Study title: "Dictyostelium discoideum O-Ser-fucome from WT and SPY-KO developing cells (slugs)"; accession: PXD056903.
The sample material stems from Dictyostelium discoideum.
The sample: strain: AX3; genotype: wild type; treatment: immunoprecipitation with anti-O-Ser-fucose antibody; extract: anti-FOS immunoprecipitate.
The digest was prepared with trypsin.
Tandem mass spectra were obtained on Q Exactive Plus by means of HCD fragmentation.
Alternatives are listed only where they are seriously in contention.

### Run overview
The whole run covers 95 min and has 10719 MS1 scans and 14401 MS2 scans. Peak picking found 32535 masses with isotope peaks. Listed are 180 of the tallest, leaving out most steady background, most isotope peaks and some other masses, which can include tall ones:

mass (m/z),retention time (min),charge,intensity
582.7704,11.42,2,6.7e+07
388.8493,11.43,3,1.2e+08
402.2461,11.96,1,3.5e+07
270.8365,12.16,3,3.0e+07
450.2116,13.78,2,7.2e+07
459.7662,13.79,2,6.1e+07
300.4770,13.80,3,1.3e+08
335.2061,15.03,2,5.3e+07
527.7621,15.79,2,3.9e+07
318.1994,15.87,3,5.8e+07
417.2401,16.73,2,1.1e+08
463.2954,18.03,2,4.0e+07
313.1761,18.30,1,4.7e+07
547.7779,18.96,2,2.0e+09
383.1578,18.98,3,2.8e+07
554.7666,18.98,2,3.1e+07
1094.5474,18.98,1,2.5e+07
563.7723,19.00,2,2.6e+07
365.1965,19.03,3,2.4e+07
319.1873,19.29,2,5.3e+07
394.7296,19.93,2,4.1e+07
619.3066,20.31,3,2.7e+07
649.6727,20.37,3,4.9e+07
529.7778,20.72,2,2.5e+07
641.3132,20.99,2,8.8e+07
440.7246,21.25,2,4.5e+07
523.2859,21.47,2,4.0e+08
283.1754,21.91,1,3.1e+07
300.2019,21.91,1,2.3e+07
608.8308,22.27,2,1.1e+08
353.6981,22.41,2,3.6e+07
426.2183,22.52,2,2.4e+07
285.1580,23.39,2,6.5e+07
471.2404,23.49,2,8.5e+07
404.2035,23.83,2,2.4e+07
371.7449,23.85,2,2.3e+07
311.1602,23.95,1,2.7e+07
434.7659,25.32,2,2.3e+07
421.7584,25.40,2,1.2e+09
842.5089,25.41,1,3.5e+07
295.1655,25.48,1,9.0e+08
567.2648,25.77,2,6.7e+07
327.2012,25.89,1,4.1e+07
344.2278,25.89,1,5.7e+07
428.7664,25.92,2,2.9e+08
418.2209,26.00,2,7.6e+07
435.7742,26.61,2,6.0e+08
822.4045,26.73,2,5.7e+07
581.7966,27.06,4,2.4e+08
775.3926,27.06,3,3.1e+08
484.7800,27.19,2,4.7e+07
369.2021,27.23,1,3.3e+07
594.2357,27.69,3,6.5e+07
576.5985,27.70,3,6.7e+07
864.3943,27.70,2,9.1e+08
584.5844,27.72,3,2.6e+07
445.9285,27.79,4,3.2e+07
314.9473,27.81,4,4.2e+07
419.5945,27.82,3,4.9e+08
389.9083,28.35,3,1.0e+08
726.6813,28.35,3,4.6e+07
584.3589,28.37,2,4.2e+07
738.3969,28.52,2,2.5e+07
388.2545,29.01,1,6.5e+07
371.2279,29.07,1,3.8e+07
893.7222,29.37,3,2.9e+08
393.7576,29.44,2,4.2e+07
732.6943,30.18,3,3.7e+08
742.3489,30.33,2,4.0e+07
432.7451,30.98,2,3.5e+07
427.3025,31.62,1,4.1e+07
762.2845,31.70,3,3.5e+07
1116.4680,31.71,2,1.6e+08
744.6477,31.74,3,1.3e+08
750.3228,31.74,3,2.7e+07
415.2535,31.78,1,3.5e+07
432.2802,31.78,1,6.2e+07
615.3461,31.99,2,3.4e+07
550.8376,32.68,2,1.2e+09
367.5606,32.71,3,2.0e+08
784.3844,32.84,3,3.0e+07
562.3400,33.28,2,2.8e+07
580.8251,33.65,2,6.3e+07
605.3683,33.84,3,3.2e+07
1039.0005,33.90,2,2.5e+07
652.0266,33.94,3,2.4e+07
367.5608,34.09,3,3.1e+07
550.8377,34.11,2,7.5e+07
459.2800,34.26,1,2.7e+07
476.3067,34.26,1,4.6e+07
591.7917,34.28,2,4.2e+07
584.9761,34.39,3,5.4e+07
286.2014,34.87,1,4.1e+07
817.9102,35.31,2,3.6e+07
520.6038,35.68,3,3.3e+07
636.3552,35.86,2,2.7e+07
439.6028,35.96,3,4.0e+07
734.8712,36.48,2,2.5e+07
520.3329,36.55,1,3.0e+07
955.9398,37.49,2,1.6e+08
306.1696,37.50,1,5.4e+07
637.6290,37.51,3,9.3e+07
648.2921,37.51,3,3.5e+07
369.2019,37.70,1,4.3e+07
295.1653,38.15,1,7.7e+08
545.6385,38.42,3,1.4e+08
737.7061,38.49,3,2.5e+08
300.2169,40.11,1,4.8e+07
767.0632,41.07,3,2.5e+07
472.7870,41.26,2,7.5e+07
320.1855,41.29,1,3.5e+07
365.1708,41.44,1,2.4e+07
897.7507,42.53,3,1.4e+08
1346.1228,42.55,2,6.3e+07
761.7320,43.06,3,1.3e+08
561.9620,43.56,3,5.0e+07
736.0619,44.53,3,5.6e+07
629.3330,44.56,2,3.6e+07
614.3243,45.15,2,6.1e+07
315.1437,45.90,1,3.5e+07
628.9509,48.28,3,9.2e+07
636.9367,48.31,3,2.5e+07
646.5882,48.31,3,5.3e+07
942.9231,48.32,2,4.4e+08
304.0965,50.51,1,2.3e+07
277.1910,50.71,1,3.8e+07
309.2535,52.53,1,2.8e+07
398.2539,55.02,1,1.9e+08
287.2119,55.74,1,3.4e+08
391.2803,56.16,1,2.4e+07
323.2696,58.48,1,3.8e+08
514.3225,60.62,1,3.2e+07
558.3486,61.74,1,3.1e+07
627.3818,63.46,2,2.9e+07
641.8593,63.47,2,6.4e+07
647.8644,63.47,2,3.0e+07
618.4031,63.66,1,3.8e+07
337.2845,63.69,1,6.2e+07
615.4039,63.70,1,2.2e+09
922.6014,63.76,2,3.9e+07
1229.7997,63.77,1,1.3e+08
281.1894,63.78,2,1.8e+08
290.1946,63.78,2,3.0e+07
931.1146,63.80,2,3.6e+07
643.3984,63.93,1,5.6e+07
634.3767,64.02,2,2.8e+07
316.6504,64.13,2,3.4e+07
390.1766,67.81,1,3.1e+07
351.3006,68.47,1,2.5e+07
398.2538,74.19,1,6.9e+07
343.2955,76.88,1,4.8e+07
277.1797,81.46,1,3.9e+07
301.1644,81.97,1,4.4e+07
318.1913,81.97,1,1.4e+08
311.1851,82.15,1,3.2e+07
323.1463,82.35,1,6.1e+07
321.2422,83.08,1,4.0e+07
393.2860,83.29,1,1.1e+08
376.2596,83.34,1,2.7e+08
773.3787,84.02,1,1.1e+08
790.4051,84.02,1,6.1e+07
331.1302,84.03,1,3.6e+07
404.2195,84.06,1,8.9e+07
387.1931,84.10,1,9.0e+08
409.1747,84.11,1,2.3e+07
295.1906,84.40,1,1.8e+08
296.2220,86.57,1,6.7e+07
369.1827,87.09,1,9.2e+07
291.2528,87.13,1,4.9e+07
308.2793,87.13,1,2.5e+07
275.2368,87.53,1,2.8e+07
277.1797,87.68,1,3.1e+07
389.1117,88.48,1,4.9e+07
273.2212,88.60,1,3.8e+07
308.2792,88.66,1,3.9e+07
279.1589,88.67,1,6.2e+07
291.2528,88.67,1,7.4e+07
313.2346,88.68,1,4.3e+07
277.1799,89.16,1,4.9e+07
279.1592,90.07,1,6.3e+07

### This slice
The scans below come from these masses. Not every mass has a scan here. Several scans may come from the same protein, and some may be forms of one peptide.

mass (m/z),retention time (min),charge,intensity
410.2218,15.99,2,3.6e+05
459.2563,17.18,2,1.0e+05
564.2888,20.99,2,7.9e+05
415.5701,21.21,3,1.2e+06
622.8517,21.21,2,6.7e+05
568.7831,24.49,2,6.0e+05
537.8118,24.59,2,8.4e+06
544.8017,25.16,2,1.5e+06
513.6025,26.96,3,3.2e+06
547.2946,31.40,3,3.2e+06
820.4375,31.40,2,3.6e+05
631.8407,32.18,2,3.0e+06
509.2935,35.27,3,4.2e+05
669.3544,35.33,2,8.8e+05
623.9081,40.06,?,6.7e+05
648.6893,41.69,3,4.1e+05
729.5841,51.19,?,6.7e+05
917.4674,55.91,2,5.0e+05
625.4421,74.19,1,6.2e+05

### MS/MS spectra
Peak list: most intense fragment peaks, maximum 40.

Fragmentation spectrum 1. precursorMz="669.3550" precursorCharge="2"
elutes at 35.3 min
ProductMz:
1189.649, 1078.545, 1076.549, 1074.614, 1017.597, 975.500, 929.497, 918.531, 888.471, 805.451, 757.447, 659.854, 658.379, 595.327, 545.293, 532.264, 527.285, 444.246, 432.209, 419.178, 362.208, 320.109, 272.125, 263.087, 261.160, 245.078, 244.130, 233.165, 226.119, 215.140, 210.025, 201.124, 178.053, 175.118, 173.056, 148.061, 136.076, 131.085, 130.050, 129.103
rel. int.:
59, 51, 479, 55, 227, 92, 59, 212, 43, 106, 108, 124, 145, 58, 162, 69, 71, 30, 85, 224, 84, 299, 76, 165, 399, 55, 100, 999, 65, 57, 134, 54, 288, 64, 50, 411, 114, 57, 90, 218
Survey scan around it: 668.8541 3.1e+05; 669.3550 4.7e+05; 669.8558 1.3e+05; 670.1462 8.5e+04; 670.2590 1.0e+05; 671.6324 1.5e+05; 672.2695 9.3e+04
Identified fragments:
148.061 y1
263.087 y2
320.109 y3
419.178 y4
532.264 y5
888.471 y8
975.500 y9
1076.549 y10
261.160 b2
362.208 b3
805.451 b7
918.531 b8
1017.597 b9
1074.614 b10
1189.649 b11
595.327 b11(2+)
130.050 y1-H2O
245.078 y2-H2O
233.165 a2
659.854 precursor-H2O(2+)
173.056 internal GD
215.140 internal IT
244.130 internal DK
272.125 internal VGD
432.209 internal TSDK
444.246 internal SDKI
Proposed sequence: FITSDKIIVGDE selected as M+1 [very strong, 99%]
From: Cytochrome b-c1 complex subunit Rieske, mitochondrial (ucr, Q54NW9)

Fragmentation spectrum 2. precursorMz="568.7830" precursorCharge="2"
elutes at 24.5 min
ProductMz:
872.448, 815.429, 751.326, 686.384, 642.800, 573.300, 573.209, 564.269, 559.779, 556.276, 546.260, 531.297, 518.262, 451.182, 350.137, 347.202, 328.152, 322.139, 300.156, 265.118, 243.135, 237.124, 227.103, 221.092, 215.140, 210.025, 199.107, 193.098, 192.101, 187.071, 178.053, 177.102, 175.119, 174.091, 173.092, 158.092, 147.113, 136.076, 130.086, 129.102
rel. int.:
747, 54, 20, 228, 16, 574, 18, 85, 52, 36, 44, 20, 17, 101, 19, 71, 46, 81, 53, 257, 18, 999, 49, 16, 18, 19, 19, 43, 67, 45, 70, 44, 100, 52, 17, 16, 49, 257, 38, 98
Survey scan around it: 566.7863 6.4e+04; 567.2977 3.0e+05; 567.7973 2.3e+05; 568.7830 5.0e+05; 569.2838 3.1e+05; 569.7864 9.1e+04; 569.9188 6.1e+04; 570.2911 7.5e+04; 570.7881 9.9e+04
Identified fragments:
175.119 y1
347.202 y3
573.300 y5
686.384 y6
815.429 y7
872.448 y8
518.262 y9(2+)
265.118 b2
322.139 b3
451.182 b4
564.269 b5
158.092 y1-NH3
556.276 y5-NH3
546.260 b5-H2O
237.124 a2
559.779 precursor-H2O(2+)
173.092 internal TA
187.071 internal GE
193.098 internal YG-CO
199.107 internal PE-CO
215.140 internal EL-CO
221.092 internal YG
227.103 internal PE
243.135 internal EL
300.156 internal GEL
328.152 internal PET
350.137 internal YGE
136.076 Y immonium
Proposed sequence: TYGELPETAR [very strong, 99%]
From: Eukaryotic translation initiation factor 1A (eif1a, Q54YJ6)

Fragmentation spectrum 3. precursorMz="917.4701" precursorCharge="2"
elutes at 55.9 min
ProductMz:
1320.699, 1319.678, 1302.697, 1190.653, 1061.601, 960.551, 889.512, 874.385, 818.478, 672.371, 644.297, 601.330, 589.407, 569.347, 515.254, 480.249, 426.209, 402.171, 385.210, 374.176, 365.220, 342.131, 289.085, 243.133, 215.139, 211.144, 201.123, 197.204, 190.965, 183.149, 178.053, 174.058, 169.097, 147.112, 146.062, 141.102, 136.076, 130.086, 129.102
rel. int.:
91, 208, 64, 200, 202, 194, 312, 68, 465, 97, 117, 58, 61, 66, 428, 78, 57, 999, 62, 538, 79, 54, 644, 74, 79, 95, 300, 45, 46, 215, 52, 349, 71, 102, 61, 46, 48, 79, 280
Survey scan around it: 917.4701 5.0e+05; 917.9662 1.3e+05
Identified fragments:
147.112 y1
365.220 y3
480.249 y4
818.478 y7
889.512 y8
960.551 y9
1061.601 y10
1190.653 y11
1319.678 y12
174.058 b1
289.085 b2
402.171 b3
515.254 b4
644.297 b5
874.385 b7
129.102 y1-H2O
130.086 y1-NH3
201.123 y2-NH3
146.062 a1
374.176 a3
141.102 internal AP-CO
169.097 internal AP
183.149 internal PL-CO
211.144 internal PL
215.139 internal LE-CO
243.133 internal LE
672.371 internal PLKDFA
Proposed sequence: (ac)-MDILEETAAPLKDFAK [very strong, 99%]
From: Protein transport protein Sec61 subunit gamma (sec61g, Q54JV6)

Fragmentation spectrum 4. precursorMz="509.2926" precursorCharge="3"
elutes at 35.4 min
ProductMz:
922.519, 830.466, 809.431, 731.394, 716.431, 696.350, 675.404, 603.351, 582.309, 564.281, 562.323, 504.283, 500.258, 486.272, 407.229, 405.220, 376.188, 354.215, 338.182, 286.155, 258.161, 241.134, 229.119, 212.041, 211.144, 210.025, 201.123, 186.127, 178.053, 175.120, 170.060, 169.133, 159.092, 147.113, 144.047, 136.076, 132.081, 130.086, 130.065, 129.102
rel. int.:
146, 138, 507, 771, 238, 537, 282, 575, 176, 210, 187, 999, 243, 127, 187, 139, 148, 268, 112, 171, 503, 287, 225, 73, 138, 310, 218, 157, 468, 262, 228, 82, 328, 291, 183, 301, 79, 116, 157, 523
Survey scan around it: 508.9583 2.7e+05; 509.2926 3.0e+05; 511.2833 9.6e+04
Identified fragments:
147.113 y1
407.229 y3
504.283 y4
603.351 y5
716.431 y6
186.127 b2
354.215 b4
582.309 b6
696.350 b7
809.431 b8
405.220 b8(2+)
922.519 b9
129.102 y1-H2O
130.086 y1-NH3
486.272 y4-H2O
136.076 Y immonium
Proposed sequence: KGPAPMNLIVPPYK selected as M+1 [very strong, 99%]
From: Cytochrome b-c1 complex subunit Rieske, mitochondrial (ucr, Q54NW9)

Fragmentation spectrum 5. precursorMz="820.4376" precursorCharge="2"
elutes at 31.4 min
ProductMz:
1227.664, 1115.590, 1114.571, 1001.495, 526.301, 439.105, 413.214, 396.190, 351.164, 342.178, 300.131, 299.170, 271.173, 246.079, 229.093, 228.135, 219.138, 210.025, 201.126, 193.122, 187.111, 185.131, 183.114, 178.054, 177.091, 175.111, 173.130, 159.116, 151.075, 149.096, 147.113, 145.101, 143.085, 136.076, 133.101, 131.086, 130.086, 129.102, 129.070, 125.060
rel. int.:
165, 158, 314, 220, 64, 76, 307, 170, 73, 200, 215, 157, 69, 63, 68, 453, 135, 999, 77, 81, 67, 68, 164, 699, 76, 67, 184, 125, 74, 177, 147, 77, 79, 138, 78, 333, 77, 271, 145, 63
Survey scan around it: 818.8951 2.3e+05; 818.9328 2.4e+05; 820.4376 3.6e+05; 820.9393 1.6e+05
Identified fragments:
147.113 y1
1001.495 y8
1114.571 y9
1227.664 y10
228.135 b2
342.178 b3
413.214 b4
526.301 b5
129.102 y1-H2O
130.086 y1-NH3
201.126 y2-NH3
396.190 b4-NH3
299.170 internal NAI
300.131 internal NNA
136.076 Y immonium
Proposed sequence: LNNAILFDKETYAK [strong, 90%]
From: Small ribosomal subunit protein eS25 (rps25, Q03409)

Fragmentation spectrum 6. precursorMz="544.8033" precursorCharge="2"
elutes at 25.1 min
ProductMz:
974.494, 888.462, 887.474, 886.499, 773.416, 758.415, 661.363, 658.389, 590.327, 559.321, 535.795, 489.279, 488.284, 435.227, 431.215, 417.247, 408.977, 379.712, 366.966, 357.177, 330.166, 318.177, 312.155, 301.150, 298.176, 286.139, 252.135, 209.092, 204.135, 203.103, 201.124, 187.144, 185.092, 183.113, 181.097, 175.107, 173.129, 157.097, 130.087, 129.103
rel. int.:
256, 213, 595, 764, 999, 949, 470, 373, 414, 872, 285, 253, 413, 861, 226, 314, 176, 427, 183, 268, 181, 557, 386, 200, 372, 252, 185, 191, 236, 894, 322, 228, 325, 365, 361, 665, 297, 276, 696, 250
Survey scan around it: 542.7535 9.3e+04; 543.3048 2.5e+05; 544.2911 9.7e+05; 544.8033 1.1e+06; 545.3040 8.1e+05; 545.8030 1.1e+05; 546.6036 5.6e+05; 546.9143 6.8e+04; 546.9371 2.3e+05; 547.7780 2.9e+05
Identified fragments:
204.135 y2
318.177 y3
417.247 y4
488.284 y5
559.321 y6
658.389 y7
773.416 y8
886.499 y9
203.103 b2
431.215 b4
129.103 y1-H2O
130.087 y1-NH3
301.150 y3-NH3
185.092 b2-H2O
298.176 b3-H2O
175.107 a2
535.795 precursor-H2O(2+)
286.139 internal DVA
312.155 internal TID-H2O
330.166 internal TID
357.177 internal DVAA
Proposed sequence: TTIDVAAVNGK [very strong, 99%]
From: Large ribosomal subunit protein eL28 (rpl28, Q9GS21)

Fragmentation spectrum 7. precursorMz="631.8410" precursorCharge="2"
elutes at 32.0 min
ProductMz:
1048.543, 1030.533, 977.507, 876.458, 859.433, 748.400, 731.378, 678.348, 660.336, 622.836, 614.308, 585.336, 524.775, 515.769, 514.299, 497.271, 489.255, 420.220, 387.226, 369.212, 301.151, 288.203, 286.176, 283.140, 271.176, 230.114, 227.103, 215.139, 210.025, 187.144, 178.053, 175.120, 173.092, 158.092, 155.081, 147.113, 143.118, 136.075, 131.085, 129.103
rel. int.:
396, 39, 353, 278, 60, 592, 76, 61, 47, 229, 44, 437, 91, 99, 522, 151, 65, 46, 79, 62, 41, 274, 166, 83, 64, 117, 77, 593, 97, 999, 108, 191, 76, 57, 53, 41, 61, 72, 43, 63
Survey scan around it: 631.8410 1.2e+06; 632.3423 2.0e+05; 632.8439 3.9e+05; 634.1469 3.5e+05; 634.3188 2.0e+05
Identified fragments:
175.120 y1
288.203 y2
514.299 y4
585.336 y5
748.400 y6
876.458 y7
977.507 y8
489.255 y8(2+)
1048.543 y9
524.775 y9(2+)
215.139 b2
286.176 b3
387.226 b4
678.348 b6
158.092 y1-NH3
271.176 y2-NH3
859.433 y7-NH3
1030.533 y9-H2O
515.769 y9-H2O(2+)
369.212 b4-H2O
497.271 b5-H2O
660.336 b6-H2O
731.378 b7-H2O
187.144 a2
622.836 precursor-H2O(2+)
155.081 internal AT-H2O
173.092 internal AT
227.103 internal PE
230.114 internal TQ
283.140 internal ATQ-H2O
301.151 internal ATQ
136.075 Y immonium
Proposed sequence: TLATQYAPELR [very strong, 99%]
From: Large ribosomal subunit protein eL28 (rpl28, Q9GS21)

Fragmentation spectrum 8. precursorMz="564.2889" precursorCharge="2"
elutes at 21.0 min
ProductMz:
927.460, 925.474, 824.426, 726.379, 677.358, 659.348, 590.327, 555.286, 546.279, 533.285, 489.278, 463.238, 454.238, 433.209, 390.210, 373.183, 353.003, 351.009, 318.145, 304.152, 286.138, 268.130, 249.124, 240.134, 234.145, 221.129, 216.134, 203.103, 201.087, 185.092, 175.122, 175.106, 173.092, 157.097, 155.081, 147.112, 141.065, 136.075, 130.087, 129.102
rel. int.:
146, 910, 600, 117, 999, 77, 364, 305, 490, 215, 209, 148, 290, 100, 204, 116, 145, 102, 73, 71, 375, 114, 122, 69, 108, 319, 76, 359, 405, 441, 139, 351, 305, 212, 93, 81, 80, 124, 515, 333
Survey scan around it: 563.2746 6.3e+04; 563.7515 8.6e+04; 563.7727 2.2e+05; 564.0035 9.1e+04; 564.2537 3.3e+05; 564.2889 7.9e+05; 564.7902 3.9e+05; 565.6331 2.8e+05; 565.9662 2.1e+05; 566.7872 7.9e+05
Identified fragments:
175.122 y1
390.210 y3
489.278 y4
590.327 y5
677.358 y6
824.426 y7
925.474 y8
463.238 y8(2+)
203.103 b2
304.152 b3
373.183 y3-NH3
659.348 y6-H2O
454.238 y8-H2O(2+)
185.092 b2-H2O
286.138 b3-H2O
433.209 b4-H2O
175.106 a2
555.286 precursor-H2O(2+)
221.129 internal TF-CO
249.124 internal TF
Proposed sequence: TTTFSTVNTR [very strong, 99%]
From: Large ribosomal subunit protein eL28 (rpl28, Q9GS21)

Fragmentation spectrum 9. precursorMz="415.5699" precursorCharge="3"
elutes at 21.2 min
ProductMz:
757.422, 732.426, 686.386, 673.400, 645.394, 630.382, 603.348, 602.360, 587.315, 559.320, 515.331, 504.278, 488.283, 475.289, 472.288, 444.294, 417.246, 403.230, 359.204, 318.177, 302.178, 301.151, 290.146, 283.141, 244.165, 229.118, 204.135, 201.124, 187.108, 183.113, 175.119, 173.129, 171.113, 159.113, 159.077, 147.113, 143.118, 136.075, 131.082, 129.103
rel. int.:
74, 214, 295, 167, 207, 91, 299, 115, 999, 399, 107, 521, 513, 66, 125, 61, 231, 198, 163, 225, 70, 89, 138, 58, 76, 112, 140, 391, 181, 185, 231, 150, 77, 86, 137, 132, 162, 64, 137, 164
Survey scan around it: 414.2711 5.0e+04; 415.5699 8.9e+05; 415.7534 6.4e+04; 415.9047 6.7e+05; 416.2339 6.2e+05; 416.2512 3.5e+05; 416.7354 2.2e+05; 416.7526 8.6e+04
Against scan 6, this peptide measures about 156.10 Da heavier. Shared peaks include that scan's y2, y3, y4, y5 and y6. Shifted by that mass: scan 6's b2 to 359.204 (b3 here), b4 to 587.315 (b5 here).
Identified fragments:
147.113 y1
204.135 y2
318.177 y3
417.246 y4
488.283 y5
559.320 y6
359.204 b3
472.288 b4
587.315 b5
686.386 b6
757.422 b7
129.103 y1-H2O
187.108 y2-NH3
301.151 y3-NH3
444.294 a4
143.118 internal VA-CO
171.113 internal VA
201.124 internal ID-CO
229.118 internal ID
Proposed sequence: RTTIDVAAVNGK [very strong, 99%]
From: Large ribosomal subunit protein eL28 (rpl28, Q9GS21)

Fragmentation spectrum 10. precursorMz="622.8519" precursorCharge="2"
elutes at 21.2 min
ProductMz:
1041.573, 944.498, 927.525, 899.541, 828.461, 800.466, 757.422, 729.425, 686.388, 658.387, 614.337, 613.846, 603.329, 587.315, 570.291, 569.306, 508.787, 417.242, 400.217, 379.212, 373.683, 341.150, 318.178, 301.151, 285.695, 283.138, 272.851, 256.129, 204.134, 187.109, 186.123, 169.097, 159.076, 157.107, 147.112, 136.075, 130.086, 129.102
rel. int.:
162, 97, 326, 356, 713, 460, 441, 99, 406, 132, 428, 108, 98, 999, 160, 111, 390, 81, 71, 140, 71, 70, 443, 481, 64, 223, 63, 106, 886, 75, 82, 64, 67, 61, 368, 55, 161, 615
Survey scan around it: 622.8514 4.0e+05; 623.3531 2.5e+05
The same neutral mass as scan 9, in a different charge state and at about the same time. The peaks in common include that scan's b5, b6, b7, y1, y2, y3 and y4.
Identified fragments:
147.112 y1
204.134 y2
318.178 y3
417.242 y4
658.387 y7
587.315 b5
686.388 b6
757.422 b7
379.212 b7(2+)
828.461 b8
927.525 b9
1041.573 b10
129.102 y1-H2O
130.086 y1-NH3
186.123 y2-H2O
187.109 y2-NH3
301.151 y3-NH3
400.217 y4-NH3
569.306 b5-H2O
570.291 b5-NH3
729.425 a7
800.466 a8
613.846 precursor-H2O(2+)
614.337 precursor-NH3(2+)
Proposed sequence: RTTIDVAAVNGK [very strong, 99%]
From: Large ribosomal subunit protein eL28 (rpl28, Q9GS21)

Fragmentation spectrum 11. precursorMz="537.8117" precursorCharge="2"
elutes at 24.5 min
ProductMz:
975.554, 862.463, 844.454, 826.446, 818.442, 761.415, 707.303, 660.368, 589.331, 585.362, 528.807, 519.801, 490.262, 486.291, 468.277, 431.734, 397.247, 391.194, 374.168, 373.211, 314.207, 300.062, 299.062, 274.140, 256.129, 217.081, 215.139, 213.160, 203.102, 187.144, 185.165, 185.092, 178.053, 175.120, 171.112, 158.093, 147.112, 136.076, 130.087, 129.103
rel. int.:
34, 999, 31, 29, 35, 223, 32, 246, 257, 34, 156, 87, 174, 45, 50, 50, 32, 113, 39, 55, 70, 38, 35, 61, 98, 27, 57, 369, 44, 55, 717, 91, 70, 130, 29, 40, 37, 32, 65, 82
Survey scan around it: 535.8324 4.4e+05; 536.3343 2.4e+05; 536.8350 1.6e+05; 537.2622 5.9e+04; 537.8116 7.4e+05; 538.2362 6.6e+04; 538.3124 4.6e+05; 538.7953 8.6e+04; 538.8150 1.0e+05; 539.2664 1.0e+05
Identified fragments:
175.120 y1
391.194 y3
490.262 y4
589.331 y5
660.368 y6
761.415 y7
862.463 y8
431.734 y8(2+)
975.554 y9
213.160 b2
314.207 b3
486.291 b5
585.362 b6
158.093 y1-NH3
374.168 y3-NH3
844.454 y8-H2O
397.247 b4-H2O
468.277 b5-H2O
185.165 a2
528.807 precursor-H2O(2+)
171.112 internal AV
185.092 internal TT-H2O
187.144 internal IT-CO
203.102 internal TT
215.139 internal IT
217.081 internal SE
256.129 internal TTA-H2O
274.140 internal TTA
373.211 internal TTAV
Proposed sequence: VITTAVVSER [very strong, 99%]
From: Small ribosomal subunit protein eS25 (rps25, Q03409)

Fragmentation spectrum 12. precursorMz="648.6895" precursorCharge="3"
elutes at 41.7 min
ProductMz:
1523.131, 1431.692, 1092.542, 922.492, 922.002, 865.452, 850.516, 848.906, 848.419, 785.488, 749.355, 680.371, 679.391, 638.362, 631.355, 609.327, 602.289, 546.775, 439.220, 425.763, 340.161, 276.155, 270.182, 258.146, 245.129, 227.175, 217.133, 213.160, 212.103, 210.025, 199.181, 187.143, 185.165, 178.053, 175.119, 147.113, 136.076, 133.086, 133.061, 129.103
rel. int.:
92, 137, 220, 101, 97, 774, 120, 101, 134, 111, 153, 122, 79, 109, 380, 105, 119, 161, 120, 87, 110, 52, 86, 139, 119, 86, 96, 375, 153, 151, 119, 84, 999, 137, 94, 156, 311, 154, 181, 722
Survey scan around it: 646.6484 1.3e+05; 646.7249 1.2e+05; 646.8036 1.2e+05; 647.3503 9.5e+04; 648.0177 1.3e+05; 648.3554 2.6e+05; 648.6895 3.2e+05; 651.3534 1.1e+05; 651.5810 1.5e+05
Identified fragments:
147.113 y1
276.155 y2
439.220 y3
602.289 y4
749.355 y5
848.419 y6
1092.542 y8
546.775 y8(2+)
1431.692 y11
865.452 y14(2+)
922.002 y15(2+)
213.160 b2
270.182 b3
850.516 b8
425.763 b8(2+)
129.103 y1-H2O
258.146 y2-H2O
185.165 a2
212.103 internal PN
217.133 internal PF-CO
245.129 internal PF
340.161 internal PNQ
136.076 Y immonium
Proposed sequence: VIGIKPNQPFVFYYEK selected as M+2 [very strong, 99%]
From: Uncharacterized protein (DDB_G0288231, Q54J87)

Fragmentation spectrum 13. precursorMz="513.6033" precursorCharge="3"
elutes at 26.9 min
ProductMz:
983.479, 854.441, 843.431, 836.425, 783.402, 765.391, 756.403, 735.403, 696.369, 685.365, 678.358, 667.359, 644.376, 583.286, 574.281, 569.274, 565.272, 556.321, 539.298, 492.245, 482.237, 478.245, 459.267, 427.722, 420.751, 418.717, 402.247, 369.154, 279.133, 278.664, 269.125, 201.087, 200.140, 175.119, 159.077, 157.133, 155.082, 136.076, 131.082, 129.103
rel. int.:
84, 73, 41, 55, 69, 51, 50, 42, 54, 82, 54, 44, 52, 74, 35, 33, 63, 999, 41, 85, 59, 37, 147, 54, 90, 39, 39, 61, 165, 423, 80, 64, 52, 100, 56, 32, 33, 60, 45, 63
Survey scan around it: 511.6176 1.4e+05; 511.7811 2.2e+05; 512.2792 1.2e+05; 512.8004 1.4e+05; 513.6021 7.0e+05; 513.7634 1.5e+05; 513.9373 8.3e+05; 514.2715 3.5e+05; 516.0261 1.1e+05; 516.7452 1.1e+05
Identified fragments:
175.119 y1
402.247 y3
459.267 y4
556.321 y5
278.664 y5(2+)
685.365 y6
756.403 y7
843.431 y8
369.154 b4
482.237 b5
583.286 b6
696.369 b7
783.402 b8
854.441 b9
427.722 b9(2+)
983.479 b10
492.245 b10(2+)
539.298 y5-NH3
667.359 y6-H2O
565.272 b6-H2O
678.358 b7-H2O
765.391 b8-H2O
836.425 b9-H2O
418.717 b9-H2O(2+)
131.082 internal SA-CO
155.082 internal PG
159.077 internal SA
201.087 internal AE
269.125 internal PGN
Proposed sequence: SSHGLTLSAEPGNLR [very strong, 99%]
From: Large ribosomal subunit protein eL28 (rpl28, Q9GS21)

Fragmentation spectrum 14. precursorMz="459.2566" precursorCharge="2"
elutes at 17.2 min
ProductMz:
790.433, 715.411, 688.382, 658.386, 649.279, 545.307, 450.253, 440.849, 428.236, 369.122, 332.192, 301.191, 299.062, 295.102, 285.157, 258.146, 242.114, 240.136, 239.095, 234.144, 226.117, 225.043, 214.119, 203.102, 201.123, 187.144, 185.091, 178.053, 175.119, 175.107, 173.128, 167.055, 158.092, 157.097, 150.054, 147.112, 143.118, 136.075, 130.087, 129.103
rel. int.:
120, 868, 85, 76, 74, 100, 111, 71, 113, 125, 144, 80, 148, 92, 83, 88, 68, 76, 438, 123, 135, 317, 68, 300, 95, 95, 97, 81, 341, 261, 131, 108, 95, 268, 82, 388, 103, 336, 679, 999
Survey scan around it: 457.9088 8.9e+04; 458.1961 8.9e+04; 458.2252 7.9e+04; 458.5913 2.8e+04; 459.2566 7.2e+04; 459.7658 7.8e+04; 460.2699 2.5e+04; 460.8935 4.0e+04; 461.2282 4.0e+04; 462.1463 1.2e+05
Identified fragments:
147.112 y1
332.192 y3
545.307 y5
658.386 y6
715.411 y7
203.102 b2
129.103 y1-H2O
130.087 y1-NH3
258.146 y2-NH3
185.091 b2-H2O
242.114 b3-H2O
175.107 a2
450.253 precursor-H2O(2+)
285.157 internal GLN
Proposed sequence: TTGLNVGQK [strong, 90%]
From: Uncharacterized protein (DDB_G0274249, Q86KK8)

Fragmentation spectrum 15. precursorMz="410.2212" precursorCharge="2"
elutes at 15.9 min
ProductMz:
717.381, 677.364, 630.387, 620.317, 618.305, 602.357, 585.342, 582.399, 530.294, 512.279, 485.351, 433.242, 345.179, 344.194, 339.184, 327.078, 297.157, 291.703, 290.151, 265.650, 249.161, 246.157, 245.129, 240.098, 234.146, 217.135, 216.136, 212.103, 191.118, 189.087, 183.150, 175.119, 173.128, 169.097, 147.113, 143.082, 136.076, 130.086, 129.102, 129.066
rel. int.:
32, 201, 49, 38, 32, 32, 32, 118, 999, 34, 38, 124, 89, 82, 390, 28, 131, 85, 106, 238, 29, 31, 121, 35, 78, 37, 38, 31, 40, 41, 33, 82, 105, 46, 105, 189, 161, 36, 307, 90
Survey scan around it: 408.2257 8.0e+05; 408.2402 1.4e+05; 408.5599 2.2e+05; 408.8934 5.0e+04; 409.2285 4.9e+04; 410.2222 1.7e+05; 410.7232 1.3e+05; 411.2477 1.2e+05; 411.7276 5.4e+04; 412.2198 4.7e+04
Identified fragments:
147.113 y1
234.146 y2
433.242 y4
530.294 y5
265.650 y5(2+)
677.364 y6
339.184 y6(2+)
143.082 b2
290.151 b3
129.102 y1-H2O
130.086 y1-NH3
216.136 y2-H2O
344.194 y3-H2O
345.179 y3-NH3
512.279 y5-H2O
169.097 internal PA
217.135 internal FP-CO
245.129 internal FP
297.157 internal PAQ
Proposed sequence: AAFPAQSK [very strong, 99%]
From: Large ribosomal subunit protein eL28 (rpl28, Q9GS21)

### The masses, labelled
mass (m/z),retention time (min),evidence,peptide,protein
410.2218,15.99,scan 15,AAFPAQSK,rpl28
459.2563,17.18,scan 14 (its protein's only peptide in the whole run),TTGLNVGQK,Uncharacterized protein (Q86KK8) (rests on one peptide)
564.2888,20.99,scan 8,TTTFSTVNTR,rpl28
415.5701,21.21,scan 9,RTTIDVAAVNGK,rpl28
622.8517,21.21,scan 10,RTTIDVAAVNGK,rpl28
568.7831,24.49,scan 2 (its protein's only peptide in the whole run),TYGELPETAR,eif1a (rests on one peptide)
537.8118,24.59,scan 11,VITTAVVSER,rps25
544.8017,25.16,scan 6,TTIDVAAVNGK,rpl28
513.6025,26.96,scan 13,SSHGLTLSAEPGNLR,rpl28
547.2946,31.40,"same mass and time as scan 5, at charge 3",LNNAILFDKETYAK,rps25
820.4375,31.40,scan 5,LNNAILFDKETYAK,rps25
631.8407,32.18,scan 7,TLATQYAPELR,rpl28
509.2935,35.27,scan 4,KGPAPMNLIVPPYK selected as M+1,ucr
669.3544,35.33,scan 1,FITSDKIIVGDE selected as M+1,ucr
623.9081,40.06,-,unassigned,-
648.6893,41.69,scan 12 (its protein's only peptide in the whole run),VIGIKPNQPFVFYYEK selected as M+2,Uncharacterized protein (Q54J87) (rests on one peptide)
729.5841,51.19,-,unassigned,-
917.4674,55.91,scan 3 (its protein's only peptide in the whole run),(ac)-MDILEETAAPLKDFAK,sec61g (rests on one peptide)
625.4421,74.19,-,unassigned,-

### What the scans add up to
- Scans 1 and 4: 2 peptides of Cytochrome b-c1 complex subunit Rieske, mitochondrial (ucr, Q54NW9). These scans cover residues 189-214 of its 214 residues.
- Scans 5 and 11: 2 peptides of Small ribosomal subunit protein eS25 (rps25, Q03409). These scans cover residues 41-54 and 64-73 of its 110 residues.
- Scans 6, 7, 8, 9, 10, 13 and 15: 6 peptides of Large ribosomal subunit protein eL28 (rpl28, Q9GS21). These scans cover residues 19-33, 46-57, 68-75, 77-86 and 94-104 of its 132 residues.